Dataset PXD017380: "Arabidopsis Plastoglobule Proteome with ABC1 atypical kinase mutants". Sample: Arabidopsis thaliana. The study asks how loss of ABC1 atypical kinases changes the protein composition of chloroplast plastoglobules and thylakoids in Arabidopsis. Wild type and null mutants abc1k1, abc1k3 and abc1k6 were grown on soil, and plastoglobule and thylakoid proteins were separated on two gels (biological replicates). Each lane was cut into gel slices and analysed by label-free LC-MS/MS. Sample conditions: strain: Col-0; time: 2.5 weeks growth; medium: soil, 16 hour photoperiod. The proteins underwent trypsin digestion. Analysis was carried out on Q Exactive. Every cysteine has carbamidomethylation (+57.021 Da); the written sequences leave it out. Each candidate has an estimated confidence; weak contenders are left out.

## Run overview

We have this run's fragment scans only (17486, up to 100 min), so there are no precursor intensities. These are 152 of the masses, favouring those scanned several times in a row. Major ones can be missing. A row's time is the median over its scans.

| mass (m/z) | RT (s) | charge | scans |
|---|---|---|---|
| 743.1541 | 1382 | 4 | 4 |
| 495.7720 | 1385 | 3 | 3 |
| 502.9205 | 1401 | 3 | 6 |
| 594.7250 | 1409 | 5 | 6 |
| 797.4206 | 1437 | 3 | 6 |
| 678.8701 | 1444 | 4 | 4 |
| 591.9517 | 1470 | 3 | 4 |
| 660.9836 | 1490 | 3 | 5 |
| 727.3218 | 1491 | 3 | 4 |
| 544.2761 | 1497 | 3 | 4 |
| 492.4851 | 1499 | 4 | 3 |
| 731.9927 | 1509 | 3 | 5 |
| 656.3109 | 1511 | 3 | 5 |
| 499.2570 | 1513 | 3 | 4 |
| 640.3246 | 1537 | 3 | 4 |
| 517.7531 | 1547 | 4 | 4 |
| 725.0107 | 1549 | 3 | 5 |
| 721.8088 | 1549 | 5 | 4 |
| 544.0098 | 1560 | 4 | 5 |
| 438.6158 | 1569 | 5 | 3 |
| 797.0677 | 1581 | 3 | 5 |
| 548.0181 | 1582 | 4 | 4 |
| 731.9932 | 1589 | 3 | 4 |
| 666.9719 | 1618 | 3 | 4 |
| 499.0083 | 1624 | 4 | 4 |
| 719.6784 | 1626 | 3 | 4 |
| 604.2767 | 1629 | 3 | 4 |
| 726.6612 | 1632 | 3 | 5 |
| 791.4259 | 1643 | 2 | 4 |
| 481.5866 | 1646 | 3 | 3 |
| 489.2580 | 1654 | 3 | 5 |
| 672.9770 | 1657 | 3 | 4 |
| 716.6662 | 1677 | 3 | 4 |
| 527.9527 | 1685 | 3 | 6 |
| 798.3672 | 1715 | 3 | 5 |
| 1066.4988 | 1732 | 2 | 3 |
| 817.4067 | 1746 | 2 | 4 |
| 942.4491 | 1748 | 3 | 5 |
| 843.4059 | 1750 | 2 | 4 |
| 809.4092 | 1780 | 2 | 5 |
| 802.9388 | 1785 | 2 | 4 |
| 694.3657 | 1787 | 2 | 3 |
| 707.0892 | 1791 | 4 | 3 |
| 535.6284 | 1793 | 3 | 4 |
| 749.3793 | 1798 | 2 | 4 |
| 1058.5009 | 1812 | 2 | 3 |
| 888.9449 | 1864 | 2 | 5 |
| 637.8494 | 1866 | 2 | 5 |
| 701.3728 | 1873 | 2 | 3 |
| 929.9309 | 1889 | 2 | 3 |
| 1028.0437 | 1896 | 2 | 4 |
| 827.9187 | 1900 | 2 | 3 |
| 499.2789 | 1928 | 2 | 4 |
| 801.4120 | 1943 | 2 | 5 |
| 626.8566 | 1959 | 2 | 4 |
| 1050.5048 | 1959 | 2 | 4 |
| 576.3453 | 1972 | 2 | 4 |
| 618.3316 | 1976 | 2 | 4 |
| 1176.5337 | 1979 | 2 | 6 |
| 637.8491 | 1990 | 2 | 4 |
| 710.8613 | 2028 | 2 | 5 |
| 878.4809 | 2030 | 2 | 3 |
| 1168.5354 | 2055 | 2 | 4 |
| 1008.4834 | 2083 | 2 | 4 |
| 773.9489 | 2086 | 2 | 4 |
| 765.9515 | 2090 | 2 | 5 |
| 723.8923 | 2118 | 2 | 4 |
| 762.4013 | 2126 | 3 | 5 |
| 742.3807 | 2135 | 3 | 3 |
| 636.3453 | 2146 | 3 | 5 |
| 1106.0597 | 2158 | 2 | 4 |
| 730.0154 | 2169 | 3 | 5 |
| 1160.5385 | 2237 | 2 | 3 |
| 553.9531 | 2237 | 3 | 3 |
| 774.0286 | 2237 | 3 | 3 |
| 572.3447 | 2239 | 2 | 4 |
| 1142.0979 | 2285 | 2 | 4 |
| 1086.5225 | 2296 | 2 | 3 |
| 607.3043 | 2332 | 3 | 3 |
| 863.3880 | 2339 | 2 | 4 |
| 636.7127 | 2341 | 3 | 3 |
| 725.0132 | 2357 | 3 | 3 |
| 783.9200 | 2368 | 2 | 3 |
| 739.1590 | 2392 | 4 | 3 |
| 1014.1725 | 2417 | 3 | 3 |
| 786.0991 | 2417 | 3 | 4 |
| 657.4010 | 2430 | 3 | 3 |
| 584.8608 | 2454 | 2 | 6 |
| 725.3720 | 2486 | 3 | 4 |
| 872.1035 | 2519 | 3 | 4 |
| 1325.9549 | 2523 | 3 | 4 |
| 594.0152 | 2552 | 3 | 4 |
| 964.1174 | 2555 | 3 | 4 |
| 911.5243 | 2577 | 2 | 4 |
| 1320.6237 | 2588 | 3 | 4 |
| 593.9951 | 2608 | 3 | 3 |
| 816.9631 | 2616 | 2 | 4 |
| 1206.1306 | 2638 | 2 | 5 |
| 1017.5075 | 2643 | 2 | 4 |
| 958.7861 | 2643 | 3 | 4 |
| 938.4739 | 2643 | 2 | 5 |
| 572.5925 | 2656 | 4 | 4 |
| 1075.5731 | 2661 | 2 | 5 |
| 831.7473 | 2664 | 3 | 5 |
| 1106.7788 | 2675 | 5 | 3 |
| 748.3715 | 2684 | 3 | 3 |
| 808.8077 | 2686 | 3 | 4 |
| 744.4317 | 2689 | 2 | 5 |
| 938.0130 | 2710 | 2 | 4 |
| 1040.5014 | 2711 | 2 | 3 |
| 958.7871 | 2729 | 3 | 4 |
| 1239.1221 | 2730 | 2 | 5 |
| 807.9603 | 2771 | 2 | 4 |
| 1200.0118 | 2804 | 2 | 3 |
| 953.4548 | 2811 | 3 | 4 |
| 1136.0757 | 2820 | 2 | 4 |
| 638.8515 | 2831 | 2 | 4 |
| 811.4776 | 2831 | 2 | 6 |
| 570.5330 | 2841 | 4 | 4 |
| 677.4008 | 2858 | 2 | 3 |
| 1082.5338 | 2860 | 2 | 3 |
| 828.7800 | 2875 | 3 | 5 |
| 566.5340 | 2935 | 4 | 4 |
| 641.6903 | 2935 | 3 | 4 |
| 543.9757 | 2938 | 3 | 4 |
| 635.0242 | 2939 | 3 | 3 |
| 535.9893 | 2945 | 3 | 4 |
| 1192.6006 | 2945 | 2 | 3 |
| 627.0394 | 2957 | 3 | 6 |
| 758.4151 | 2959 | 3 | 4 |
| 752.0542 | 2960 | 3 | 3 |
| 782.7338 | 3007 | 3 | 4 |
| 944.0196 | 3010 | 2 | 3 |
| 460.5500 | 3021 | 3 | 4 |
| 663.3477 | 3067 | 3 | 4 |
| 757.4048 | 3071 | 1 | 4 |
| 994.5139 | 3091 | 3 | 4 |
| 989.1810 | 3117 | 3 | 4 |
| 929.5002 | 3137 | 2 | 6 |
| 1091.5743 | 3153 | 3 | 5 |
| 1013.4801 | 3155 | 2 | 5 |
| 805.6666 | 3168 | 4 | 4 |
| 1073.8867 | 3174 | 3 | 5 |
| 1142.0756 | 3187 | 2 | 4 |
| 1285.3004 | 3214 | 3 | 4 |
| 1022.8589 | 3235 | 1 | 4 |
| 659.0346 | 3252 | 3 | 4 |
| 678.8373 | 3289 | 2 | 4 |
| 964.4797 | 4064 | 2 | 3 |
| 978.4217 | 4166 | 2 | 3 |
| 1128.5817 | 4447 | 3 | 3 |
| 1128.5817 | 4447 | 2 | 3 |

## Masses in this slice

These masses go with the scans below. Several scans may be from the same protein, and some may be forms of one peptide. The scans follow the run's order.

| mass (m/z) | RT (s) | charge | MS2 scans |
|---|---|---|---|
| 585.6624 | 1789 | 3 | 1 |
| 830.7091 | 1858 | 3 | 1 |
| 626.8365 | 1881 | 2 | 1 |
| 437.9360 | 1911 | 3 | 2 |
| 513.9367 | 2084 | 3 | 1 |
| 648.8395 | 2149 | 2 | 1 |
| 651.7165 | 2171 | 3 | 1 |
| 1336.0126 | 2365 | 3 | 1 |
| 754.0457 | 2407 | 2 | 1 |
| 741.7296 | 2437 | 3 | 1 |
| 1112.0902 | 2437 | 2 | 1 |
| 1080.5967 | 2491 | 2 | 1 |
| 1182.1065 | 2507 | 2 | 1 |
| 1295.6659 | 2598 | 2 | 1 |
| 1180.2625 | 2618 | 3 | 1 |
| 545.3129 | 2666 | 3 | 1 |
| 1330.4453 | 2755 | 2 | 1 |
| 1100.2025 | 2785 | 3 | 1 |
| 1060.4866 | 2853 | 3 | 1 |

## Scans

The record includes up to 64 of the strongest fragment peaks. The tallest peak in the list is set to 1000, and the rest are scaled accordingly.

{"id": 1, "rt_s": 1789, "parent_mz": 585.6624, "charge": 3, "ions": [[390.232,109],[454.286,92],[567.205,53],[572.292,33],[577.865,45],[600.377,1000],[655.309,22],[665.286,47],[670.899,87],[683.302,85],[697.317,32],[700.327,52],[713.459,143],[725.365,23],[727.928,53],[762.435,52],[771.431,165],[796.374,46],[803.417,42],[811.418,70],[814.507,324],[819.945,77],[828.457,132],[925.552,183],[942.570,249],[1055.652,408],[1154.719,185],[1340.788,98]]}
Ions assigned: 390.23: y3 | 600.38: y5 | 713.46: y6 | 814.51: y7 | 942.57: y8 | 1055.65: y9 | 1154.72: y10 | 577.87: y10^2 | 1340.79: y12 | 670.90: y12^2 | 727.93: y13^2 | 771.43: y14^2 | 828.46: y15^2 | 700.33: b7 | 925.55: y8-17 | 762.44: y14-18^2 | 819.95: y15-17^2 | 683.30: b7-17
Call: VNSNGEVLQTIPLKDK
Assignment confidence: confident
Also possible: n/a
From: Protein STRICTOSIDINE SYNTHASE-LIKE 12 (SSL12, P94111)

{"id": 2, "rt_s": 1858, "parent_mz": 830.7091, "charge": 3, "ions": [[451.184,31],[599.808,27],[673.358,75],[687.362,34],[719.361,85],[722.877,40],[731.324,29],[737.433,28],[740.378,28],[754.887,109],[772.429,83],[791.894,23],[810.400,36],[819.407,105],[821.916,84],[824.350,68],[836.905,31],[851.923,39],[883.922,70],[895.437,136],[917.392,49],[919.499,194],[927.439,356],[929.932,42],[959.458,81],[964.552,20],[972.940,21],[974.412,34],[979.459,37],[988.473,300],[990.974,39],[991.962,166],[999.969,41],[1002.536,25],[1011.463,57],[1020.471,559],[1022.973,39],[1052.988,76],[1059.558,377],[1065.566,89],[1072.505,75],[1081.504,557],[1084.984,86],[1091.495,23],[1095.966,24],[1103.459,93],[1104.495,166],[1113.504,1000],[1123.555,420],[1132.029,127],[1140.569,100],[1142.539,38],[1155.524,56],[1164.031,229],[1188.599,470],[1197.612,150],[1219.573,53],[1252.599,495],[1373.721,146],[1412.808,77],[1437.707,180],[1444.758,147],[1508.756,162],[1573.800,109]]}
Ions assigned: none
Call: no reliable match

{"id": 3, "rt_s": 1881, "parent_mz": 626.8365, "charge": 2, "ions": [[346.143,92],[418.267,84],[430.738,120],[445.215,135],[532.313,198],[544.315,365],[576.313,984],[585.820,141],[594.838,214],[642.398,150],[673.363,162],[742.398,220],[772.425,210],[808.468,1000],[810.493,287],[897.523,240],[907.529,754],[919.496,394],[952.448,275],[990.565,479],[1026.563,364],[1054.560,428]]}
Ions assigned: 418.27: y4 | 532.31: y5 | 808.47: y7 | 907.53: y8 | 1054.56: y9 | 576.31: y10^2 | 346.14: b3 | 445.22: b4 | 990.57: y9-64 | 544.32: y10-64^2 | 594.84: precursor-64^2
Call: TPM[Oxidation]VYLNSIAK
Assignment confidence: confident
Also possible: n/a
From: Cysteine synthase, mitochondrial (OASC, Q43725)

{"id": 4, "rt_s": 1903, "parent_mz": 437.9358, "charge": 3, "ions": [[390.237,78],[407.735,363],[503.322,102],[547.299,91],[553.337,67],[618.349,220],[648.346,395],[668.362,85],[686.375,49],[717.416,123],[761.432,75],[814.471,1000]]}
Ions assigned: 390.24: y3 | 503.32: y4 | 618.35: y5 | 717.42: y6 | 814.47: y7 | 407.74: y7^2 | 553.34: int(PVDLK) | 668.36: int(PVDLKD)
Call: ILASIPVDLKDK
Assignment confidence: probable
Also possible: n/a
From: Peptidyl-prolyl cis-trans isomerase CYP37, chloroplastic (CYP37, P82869)

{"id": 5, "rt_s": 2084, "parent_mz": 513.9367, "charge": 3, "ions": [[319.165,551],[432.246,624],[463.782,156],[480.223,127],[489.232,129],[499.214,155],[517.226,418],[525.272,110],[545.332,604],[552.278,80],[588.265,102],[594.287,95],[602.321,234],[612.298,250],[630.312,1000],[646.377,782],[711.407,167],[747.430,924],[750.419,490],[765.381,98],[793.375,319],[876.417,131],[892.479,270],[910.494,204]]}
Ions assigned: 319.17: y3 | 432.25: y4 | 545.33: y5 | 646.38: y6 | 747.43: y7 | 910.49: y8 | 517.23: b5 | 630.31: b6 | 793.38: b7 | 892.48: y8-18 | 499.21: b5-18 | 612.30: b6-18 | 876.42: b8-18 | 489.23: b9-18^2 | 602.32: b11-18^2 | 765.38: a7
Call: DKGSELYTTLIDGK
Assignment confidence: confident
Also possible: n/a
From: Peptidyl-prolyl cis-trans isomerase CYP37, chloroplastic (CYP37, P82869)

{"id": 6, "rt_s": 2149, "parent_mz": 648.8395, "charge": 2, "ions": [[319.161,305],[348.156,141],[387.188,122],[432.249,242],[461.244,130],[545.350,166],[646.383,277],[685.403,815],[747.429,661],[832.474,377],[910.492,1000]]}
Against scan 5, this peptide measures about 243.12 Da lighter. Recurring here: scan 5's y3, y4, y6, y7 and y8. Shifted by that mass: scan 5's b6 to 387.19 (b4 here).
Ions assigned: 319.16: y3 | 432.25: y4 | 646.38: y6 | 747.43: y7 | 910.49: y8 | 387.19: b4
Call: GSELYTTLIDGK
Assignment confidence: probable
Also possible: n/a
From: Peptidyl-prolyl cis-trans isomerase CYP37, chloroplastic (CYP37, P82869)

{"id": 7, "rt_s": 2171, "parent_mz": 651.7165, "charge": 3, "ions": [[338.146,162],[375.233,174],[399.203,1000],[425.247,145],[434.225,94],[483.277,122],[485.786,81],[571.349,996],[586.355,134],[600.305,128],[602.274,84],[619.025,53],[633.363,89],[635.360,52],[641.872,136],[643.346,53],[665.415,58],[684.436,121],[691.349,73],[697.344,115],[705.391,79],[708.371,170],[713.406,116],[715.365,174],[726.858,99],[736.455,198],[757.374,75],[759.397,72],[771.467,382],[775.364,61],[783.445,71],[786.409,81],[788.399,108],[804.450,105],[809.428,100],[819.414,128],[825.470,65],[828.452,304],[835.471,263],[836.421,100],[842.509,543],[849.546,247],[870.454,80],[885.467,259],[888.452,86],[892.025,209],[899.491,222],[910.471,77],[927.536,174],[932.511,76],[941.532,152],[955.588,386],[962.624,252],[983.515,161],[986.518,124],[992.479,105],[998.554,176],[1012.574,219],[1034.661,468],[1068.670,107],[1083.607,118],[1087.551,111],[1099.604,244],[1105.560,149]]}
Ions assigned: 375.23: y3 | 571.35: y5 | 684.44: y6 | 771.47: y7 | 842.51: y8 | 955.59: y9 | 1068.67: y10 | 835.47: y15^2 | 892.03: y16^2 | 927.54: y17^2 | 757.37: b7 | 885.47: b8 | 998.55: b9 | 635.36: b12^2 | 825.47: y8-17 | 434.23: b8-18^2
Call: VAIDDKDKILASIPVDLK
Assignment confidence: confident
Also possible: n/a
From: Peptidyl-prolyl cis-trans isomerase CYP37, chloroplastic (CYP37, P82869)

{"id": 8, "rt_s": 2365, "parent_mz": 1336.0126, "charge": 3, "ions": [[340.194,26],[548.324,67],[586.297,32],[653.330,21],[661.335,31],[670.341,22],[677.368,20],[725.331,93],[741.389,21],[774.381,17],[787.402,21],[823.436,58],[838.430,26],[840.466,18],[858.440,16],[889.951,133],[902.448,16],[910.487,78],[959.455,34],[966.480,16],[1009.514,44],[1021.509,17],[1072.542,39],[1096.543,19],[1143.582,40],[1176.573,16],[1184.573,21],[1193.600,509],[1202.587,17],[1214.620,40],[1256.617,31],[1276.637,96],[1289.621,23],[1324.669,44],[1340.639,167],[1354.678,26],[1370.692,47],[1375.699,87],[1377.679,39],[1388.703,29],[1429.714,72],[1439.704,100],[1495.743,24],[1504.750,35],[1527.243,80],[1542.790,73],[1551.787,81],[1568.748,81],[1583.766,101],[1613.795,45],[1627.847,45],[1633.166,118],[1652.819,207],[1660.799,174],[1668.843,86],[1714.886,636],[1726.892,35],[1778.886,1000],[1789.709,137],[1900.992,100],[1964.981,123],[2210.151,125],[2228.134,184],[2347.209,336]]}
Ions assigned: 548.32: y4 | 677.37: y5 | 1009.51: y8 | 1096.54: y9 | 1193.60: y10 | 1340.64: y11 | 1439.70: y12 | 1568.75: y13 | 1778.89: y15 | 889.95: y15^2 | 1964.98: y17 | 1354.68: y25^2 | 1527.24: y28^2 | 1583.77: y29^2 | 1668.84: y31^2 | 670.34: b6 | 741.39: b7 | 840.47: b8 | 1627.85: b16 | 1726.89: b17 | 1021.51: b20^2 | 2228.13: b22 | 1176.57: y10-17 | 1276.64: y11-64 | 1375.70: y12-64 | 1504.75: y13-64 | 1714.89: y15-64 | 1900.99: y17-64 | 1551.79: y29-64^2 | 653.33: b6-17 | 823.44: b8-17 | 2210.15: b22-18 | 1324.67: b26-18^2
Call: LNTVNQAVITEDGSGKVESVSVPLEVM[Oxidation]PSGQFEPLYR
Assignment confidence: probable
Also possible: n/a
From: Peptidyl-prolyl cis-trans isomerase CYP37, chloroplastic (CYP37, P82869)

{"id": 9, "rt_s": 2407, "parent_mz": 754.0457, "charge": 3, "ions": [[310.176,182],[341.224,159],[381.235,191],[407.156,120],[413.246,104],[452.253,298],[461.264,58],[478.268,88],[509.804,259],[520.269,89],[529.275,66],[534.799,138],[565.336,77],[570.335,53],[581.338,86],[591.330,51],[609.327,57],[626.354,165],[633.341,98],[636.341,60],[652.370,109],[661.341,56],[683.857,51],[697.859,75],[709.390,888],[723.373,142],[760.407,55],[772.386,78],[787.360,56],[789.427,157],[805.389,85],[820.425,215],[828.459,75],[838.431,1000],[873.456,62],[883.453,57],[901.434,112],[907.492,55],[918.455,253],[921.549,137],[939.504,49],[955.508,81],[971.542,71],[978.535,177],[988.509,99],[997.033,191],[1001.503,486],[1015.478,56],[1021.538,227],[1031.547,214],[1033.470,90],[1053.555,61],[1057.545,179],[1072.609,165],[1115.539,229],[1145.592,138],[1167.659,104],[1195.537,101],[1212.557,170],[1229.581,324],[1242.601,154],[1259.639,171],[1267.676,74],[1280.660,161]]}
Ions assigned: 310.18: y2 | 452.25: y4 | 565.34: y5 | 652.37: y6 | 709.39: y7 | 838.43: y8 | 1001.50: y9 | 1115.54: y10 | 1229.58: y11 | 413.25: b4 | 626.35: b6 | 789.43: b7 | 918.46: b8 | 1031.55: b9 | 1145.59: b10 | 1259.64: b11 | 820.43: y8-18 | 1212.56: y11-17 | 609.33: b6-17 | 772.39: b7-17 | 901.43: b8-17 | 1242.60: b11-17 | 407.16: int(NYE)
Call: LLGEVNYELNNYEGSIAAYK
Assignment confidence: confident
Also possible: n/a
From: Tetratricopeptide repeat (TPR)-like superfamily protein (At1g78915, F4IBX5)
Looks chimeric with: VPPVVEHAPAGLIAALSASYPAK/3 at m/z 753.43, with 478.27: y4 | 636.34: y6 | 723.37: y7 | 907.49: y9 | 978.54: y10 | 1167.66: b12

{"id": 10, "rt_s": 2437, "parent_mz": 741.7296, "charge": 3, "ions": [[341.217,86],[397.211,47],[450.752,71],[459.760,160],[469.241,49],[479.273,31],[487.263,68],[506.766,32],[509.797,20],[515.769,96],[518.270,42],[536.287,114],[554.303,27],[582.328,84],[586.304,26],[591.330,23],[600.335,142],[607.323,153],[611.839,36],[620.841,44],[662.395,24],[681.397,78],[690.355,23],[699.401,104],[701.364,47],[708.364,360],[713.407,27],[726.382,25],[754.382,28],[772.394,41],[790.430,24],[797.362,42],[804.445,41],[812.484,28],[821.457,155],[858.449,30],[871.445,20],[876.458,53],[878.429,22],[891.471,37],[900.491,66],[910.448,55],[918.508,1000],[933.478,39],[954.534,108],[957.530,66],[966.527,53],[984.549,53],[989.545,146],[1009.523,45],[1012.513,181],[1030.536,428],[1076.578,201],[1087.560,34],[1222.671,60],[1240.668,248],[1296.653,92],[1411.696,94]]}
Ions assigned: 536.29: y5 | 607.32: y6 | 708.36: y7 | 821.46: y8 | 918.51: y9 | 459.76: y9^2 | 989.55: y10 | 1076.58: y11 | 1296.65: y13 | 1411.70: y14 | 600.34: b6 | 699.40: b7 | 812.48: b8 | 984.55: b10 | 690.36: y7-18 | 900.49: y9-18 | 450.75: y9-18^2 | 754.38: y15-17^2 | 469.24: b5-18 | 582.33: b6-18 | 681.40: b7-18 | 966.53: b10-18 | 341.22: int(VQI)
Call: SATVQIVIDGYSAPLTAGNFAK
Assignment confidence: confident
Also possible: n/a
From: Peptidyl-prolyl cis-trans isomerase CYP37, chloroplastic (CYP37, P82869)

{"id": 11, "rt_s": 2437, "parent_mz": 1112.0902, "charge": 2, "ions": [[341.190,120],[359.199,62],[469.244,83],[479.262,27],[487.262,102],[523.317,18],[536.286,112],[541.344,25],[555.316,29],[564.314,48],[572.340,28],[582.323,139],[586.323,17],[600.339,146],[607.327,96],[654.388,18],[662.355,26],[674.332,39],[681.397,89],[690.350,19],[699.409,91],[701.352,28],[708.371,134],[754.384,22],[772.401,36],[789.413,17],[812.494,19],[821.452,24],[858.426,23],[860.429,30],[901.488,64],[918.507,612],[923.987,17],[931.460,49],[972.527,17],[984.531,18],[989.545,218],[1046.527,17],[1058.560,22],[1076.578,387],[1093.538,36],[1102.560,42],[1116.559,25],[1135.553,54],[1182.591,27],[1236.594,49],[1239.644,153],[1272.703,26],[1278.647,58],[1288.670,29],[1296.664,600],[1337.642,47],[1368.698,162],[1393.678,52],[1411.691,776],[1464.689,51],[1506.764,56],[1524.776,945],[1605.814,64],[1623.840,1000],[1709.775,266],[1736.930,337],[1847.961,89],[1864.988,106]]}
Same neutral mass as scan 10, at another charge and at about the same time. Shared peaks include scan 10's y6, y7, y8, y9, y10, y11, y13 and y14.
Ions assigned: 479.26: y4 | 536.29: y5 | 607.33: y6 | 708.37: y7 | 821.45: y8 | 918.51: y9 | 989.55: y10 | 1076.58: y11 | 1239.64: y12 | 1296.66: y13 | 1411.69: y14 | 1524.78: y15 | 1623.84: y16 | 1736.93: y17 | 1864.99: y18 | 359.20: b4 | 600.34: b6 | 699.41: b7 | 812.49: b8 | 984.53: b10 | 901.49: y9-17 | 972.53: y10-17 | 1058.56: y11-18 | 1278.65: y13-18 | 1393.68: y14-18 | 1506.76: y15-18 | 754.38: y15-17^2 | 1847.96: y18-17 | 923.99: y18-18^2 | 469.24: b5-18 | 582.32: b6-18 | 681.40: b7-18 | 572.34: a6
Call: SATVQIVIDGYSAPLTAGNFAK
Assignment confidence: confident
Also possible: n/a
From: Peptidyl-prolyl cis-trans isomerase CYP37, chloroplastic (CYP37, P82869)

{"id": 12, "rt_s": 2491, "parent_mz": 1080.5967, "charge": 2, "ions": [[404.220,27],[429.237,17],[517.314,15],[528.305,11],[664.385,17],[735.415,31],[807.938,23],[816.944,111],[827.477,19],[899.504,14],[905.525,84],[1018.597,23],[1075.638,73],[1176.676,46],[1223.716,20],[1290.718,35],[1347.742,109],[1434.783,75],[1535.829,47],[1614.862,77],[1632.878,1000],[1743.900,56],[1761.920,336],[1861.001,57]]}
Ions assigned: 404.22: y4 | 517.31: y5 | 664.39: y6 | 735.42: y7 | 905.53: y9 | 1018.60: y10 | 1075.64: y11 | 1176.68: y12 | 1290.72: y13 | 1347.74: y14 | 1434.78: y15 | 1535.83: y16 | 1632.88: y17 | 816.94: y17^2 | 1761.92: y18 | 1861.00: y19 | 528.31: b5 | 1614.86: y17-18 | 807.94: y17-18^2 | 1743.90: y18-18
Call: SVLVEPTSGNTGIGLAFIAASR
Assignment confidence: probable
Also possible: n/a
From: Cysteine synthase, mitochondrial (OASC, Q43725)

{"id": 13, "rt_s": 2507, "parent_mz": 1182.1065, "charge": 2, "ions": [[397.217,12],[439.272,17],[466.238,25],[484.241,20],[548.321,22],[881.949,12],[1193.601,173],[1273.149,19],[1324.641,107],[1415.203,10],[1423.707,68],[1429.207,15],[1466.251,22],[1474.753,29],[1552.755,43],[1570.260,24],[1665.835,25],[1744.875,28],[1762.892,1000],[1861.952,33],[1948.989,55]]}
Ions assigned: 548.32: y4 | 1193.60: y10 | 1324.64: y11 | 1423.71: y12 | 1552.76: y13 | 1665.84: y14 | 1762.89: y15 | 881.95: y15^2 | 1861.95: y16 | 1948.99: y17 | 1744.88: y15-18 | 484.24: b5-18
Call: VESVSVPLEVMPSGQFEPLYR
Assignment confidence: probable
Also possible: n/a
From: Peptidyl-prolyl cis-trans isomerase CYP37, chloroplastic (CYP37, P82869)

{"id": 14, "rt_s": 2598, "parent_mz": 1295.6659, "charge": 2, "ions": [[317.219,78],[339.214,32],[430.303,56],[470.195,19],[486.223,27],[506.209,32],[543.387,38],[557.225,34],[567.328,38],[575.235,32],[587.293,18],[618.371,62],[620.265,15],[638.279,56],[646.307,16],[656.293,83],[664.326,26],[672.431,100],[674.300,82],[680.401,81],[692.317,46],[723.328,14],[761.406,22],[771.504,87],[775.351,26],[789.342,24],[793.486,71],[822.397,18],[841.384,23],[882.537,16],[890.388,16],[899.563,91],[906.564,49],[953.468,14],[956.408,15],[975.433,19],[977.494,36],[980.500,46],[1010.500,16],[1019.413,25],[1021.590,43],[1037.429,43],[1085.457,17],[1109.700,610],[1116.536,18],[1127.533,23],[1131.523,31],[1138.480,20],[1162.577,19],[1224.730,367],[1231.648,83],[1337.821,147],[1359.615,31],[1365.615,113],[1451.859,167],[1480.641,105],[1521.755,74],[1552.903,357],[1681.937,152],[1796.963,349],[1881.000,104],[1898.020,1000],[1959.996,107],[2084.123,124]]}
Ions assigned: 317.22: y3 | 430.30: y4 | 543.39: y5 | 672.43: y6 | 771.50: y7 | 899.56: y8 | 1109.70: y10 | 1224.73: y11 | 1337.82: y12 | 1451.86: y13 | 1552.90: y14 | 1681.94: y15 | 1796.96: y16 | 1898.02: y17 | 2084.12: y19 | 506.21: b5 | 692.32: b7 | 1037.43: b10 | 1138.48: b11 | 1365.62: b13 | 1480.64: b14 | 882.54: y8-17 | 1881.00: y17-17 | 575.24: b6-18 | 674.30: b7-18 | 775.35: b8-18 | 890.39: b9-18 | 1019.41: b10-18 | 680.40: int(PIQVEL)
Call: TSTTDSVTDETNLDPIQVELLLGK selected as M+1
Assignment confidence: confident
Also possible: n/a
From: Tetratricopeptide repeat (TPR)-like superfamily protein (At1g78915, F4IBX5)

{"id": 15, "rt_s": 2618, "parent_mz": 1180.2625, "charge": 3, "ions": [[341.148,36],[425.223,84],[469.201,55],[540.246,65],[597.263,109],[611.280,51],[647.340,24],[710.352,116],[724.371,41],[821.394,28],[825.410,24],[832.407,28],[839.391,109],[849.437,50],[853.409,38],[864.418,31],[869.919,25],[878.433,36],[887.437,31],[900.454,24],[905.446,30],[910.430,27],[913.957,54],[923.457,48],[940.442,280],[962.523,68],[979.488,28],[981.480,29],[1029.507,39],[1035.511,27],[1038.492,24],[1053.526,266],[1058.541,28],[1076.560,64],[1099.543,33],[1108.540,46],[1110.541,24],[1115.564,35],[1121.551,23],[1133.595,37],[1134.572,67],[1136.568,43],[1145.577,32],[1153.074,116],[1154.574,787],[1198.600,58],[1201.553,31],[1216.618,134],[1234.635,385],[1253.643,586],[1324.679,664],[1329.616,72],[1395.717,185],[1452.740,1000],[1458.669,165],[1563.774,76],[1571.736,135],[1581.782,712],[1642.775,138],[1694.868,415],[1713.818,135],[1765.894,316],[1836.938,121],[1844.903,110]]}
Ions assigned: 540.25: y4 | 597.26: y5 | 710.35: y6 | 839.39: y7 | 940.44: y8 | 1053.53: y9 | 1154.57: y10 | 1253.64: y11 | 1324.68: y12 | 1395.72: y13 | 1452.74: y14 | 1581.78: y15 | 1694.87: y16 | 1765.89: y17 | 1836.94: y18 | 1153.07: y22^2 | 647.34: b5 | 849.44: b7 | 425.22: b7^2 | 962.52: b8 | 1076.56: b9 | 1133.60: b10 | 1234.64: b11 | 887.44: b16^2 | 1844.90: b17 | 1035.51: y9-18 | 1136.57: y10-18 | 1563.77: y15-18 | 832.41: b7-17 | 1216.62: b11-18 | 878.43: b16-18^2 | 913.96: b17-18^2 | 1099.54: b21-17^2 | 1134.57: b22-18^2 | 341.15: int(PQD) | 611.28: int(PQDQAA)
Call: LKEFETTLNGTPQDQAALEGAAVTLTELGDYSR
Assignment confidence: confident
Also possible: n/a
From: Tetratricopeptide repeat (TPR)-like superfamily protein (At1g78915, F4IBX5)

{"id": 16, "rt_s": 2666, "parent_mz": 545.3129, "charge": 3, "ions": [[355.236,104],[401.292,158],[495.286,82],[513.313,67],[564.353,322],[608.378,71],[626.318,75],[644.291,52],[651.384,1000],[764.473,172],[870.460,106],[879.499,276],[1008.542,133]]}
Ions assigned: 401.29: y3 | 564.35: y4 | 651.38: y5 | 764.47: y6 | 879.50: y7 | 1008.54: y8 | 355.24: b3 | 870.46: b8 | 608.38: b6-18
Call: IIQASLEDISYLLR
Assignment confidence: confident
Also possible: n/a
From: Peptidyl-prolyl cis-trans isomerase CYP37, chloroplastic (CYP37, P82869)

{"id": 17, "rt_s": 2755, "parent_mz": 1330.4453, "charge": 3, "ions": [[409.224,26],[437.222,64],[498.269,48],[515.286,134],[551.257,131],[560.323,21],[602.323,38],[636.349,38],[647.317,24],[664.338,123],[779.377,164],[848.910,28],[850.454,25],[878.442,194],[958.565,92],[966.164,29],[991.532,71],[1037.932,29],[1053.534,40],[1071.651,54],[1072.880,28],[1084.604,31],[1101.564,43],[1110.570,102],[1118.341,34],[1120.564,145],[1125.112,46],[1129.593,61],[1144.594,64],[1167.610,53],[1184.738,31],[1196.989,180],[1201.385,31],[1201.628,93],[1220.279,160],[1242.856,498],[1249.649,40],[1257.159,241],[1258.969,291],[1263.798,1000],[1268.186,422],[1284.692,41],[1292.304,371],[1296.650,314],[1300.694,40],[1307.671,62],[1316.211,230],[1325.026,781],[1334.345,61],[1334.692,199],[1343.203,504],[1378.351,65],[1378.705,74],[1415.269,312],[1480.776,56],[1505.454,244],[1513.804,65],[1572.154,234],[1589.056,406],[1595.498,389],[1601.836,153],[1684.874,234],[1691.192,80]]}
Ions assigned: none
Call: not identified

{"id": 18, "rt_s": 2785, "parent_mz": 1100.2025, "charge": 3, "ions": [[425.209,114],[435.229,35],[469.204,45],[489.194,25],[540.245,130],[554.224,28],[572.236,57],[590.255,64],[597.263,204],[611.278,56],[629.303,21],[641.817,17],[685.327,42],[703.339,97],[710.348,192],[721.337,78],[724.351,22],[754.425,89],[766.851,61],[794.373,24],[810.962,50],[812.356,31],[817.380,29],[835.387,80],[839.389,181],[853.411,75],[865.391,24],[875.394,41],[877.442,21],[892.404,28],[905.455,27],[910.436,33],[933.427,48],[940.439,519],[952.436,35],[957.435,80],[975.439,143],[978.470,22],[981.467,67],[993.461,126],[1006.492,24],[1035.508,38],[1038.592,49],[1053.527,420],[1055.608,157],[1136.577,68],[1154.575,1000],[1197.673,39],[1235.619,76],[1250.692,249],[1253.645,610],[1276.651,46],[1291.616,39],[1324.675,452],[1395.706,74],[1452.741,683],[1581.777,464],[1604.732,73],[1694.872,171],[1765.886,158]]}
Ions assigned: 425.21: y3 | 540.25: y4 | 597.26: y5 | 710.35: y6 | 839.39: y7 | 940.44: y8 | 1053.53: y9 | 1154.58: y10 | 1253.65: y11 | 1324.68: y12 | 1395.71: y13 | 1452.74: y14 | 1581.78: y15 | 1694.87: y16 | 1765.89: y17 | 721.34: b6 | 835.39: b7 | 892.40: b8 | 993.46: b9 | 1035.51: y9-18 | 1136.58: y10-18 | 1235.62: y11-18 | 489.19: b4-18 | 590.26: b5-18 | 703.34: b6-18 | 817.38: b7-18 | 875.39: b8-17 | 975.44: b9-18 | 469.20: int(PQDQ) | 611.28: int(PQDQAA)
Call: EFETTLNGTPQDQAALEGAAVTLTELGDYSR selected as M+1
Assignment confidence: confident
Also possible: n/a
From: Tetratricopeptide repeat (TPR)-like superfamily protein (At1g78915, F4IBX5)

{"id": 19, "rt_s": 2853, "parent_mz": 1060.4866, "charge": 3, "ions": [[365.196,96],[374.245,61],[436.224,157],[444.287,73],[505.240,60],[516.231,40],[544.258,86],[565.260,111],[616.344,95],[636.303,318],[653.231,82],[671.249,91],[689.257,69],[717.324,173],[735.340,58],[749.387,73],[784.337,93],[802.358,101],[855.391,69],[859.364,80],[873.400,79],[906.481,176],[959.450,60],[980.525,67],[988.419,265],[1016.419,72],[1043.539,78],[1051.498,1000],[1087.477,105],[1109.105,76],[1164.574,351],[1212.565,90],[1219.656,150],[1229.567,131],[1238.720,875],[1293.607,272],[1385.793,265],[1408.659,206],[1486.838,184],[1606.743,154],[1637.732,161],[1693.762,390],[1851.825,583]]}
Ions assigned: 436.22: y4 | 565.26: y5 | 636.30: y6 | 749.39: y7 | 1051.50: y10 | 1164.57: y11 | 1293.61: y12 | 1408.66: y13 | 1693.76: y16 | 1851.83: y18 | 689.26: b6 | 802.36: b7 | 873.40: b8 | 988.42: b9 | 1087.48: b10 | 1229.57: b12 | 671.25: b6-18 | 784.34: b7-18
Call: EVEDSELADVAAVSAGNNDEIGNMIAEAMSK
Assignment confidence: confident
Also possible: n/a
From: Chaperonin 60 subunit beta 1, chloroplastic (CPN60B1, P21240)

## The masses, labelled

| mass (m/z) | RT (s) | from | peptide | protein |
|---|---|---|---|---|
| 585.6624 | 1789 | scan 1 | VNSNGEVLQTIPLKDK | SSL12 |
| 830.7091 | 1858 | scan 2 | unknown | - |
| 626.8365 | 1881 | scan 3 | TPM[Oxidation]VYLNSIAK | OASC |
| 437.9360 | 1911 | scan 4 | ILASIPVDLKDK | CYP37 |
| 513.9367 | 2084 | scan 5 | DKGSELYTTLIDGK | CYP37 |
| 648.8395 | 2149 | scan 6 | GSELYTTLIDGK | CYP37 |
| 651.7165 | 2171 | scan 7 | VAIDDKDKILASIPVDLK | CYP37 |
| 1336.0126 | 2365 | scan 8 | LNTVNQAVITEDGSGKVESVSVPLEVM[Oxidation]PSGQFEPLYR | CYP37 |
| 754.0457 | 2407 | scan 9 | LLGEVNYELNNYEGSIAAYK | Tetratricopeptide repeat (TPR)-like superfamily protein (F4IBX5) |
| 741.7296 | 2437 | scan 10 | SATVQIVIDGYSAPLTAGNFAK | CYP37 |
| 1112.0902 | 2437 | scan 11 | SATVQIVIDGYSAPLTAGNFAK | CYP37 |
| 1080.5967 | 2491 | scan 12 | SVLVEPTSGNTGIGLAFIAASR | OASC |
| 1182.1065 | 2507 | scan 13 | VESVSVPLEVMPSGQFEPLYR | CYP37 |
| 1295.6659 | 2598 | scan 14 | TSTTDSVTDETNLDPIQVELLLGK selected as M+1 | Tetratricopeptide repeat (TPR)-like superfamily protein (F4IBX5) |
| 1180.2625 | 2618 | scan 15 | LKEFETTLNGTPQDQAALEGAAVTLTELGDYSR | Tetratricopeptide repeat (TPR)-like superfamily protein (F4IBX5) |
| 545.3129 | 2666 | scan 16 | IIQASLEDISYLLR | CYP37 |
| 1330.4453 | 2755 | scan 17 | unknown | - |
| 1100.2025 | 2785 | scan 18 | EFETTLNGTPQDQAALEGAAVTLTELGDYSR selected as M+1 | Tetratricopeptide repeat (TPR)-like superfamily protein (F4IBX5) |
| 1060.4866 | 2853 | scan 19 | EVEDSELADVAAVSAGNNDEIGNMIAEAMSK | CPN60B1 |

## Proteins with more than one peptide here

- Scans 3 and 12: 2 peptides of Cysteine synthase, mitochondrial (OASC, Q43725). These scans cover residues 124-134 and 176-197 of its 430 residues.
- Scans 4, 5, 6, 7, 8, 10, 11, 13 and 16: 8 peptides of Peptidyl-prolyl cis-trans isomerase CYP37, chloroplastic (CYP37, P82869). These scans cover residues 143-156, 176-207, 290-311 and 323-359 of its 466 residues.
- Scans 9, 14, 15 and 18: 4 peptides of Tetratricopeptide repeat (TPR)-like superfamily protein (At1g78915, F4IBX5). These scans cover residues 194-226, 247-266 and 312-335 of its 405 residues.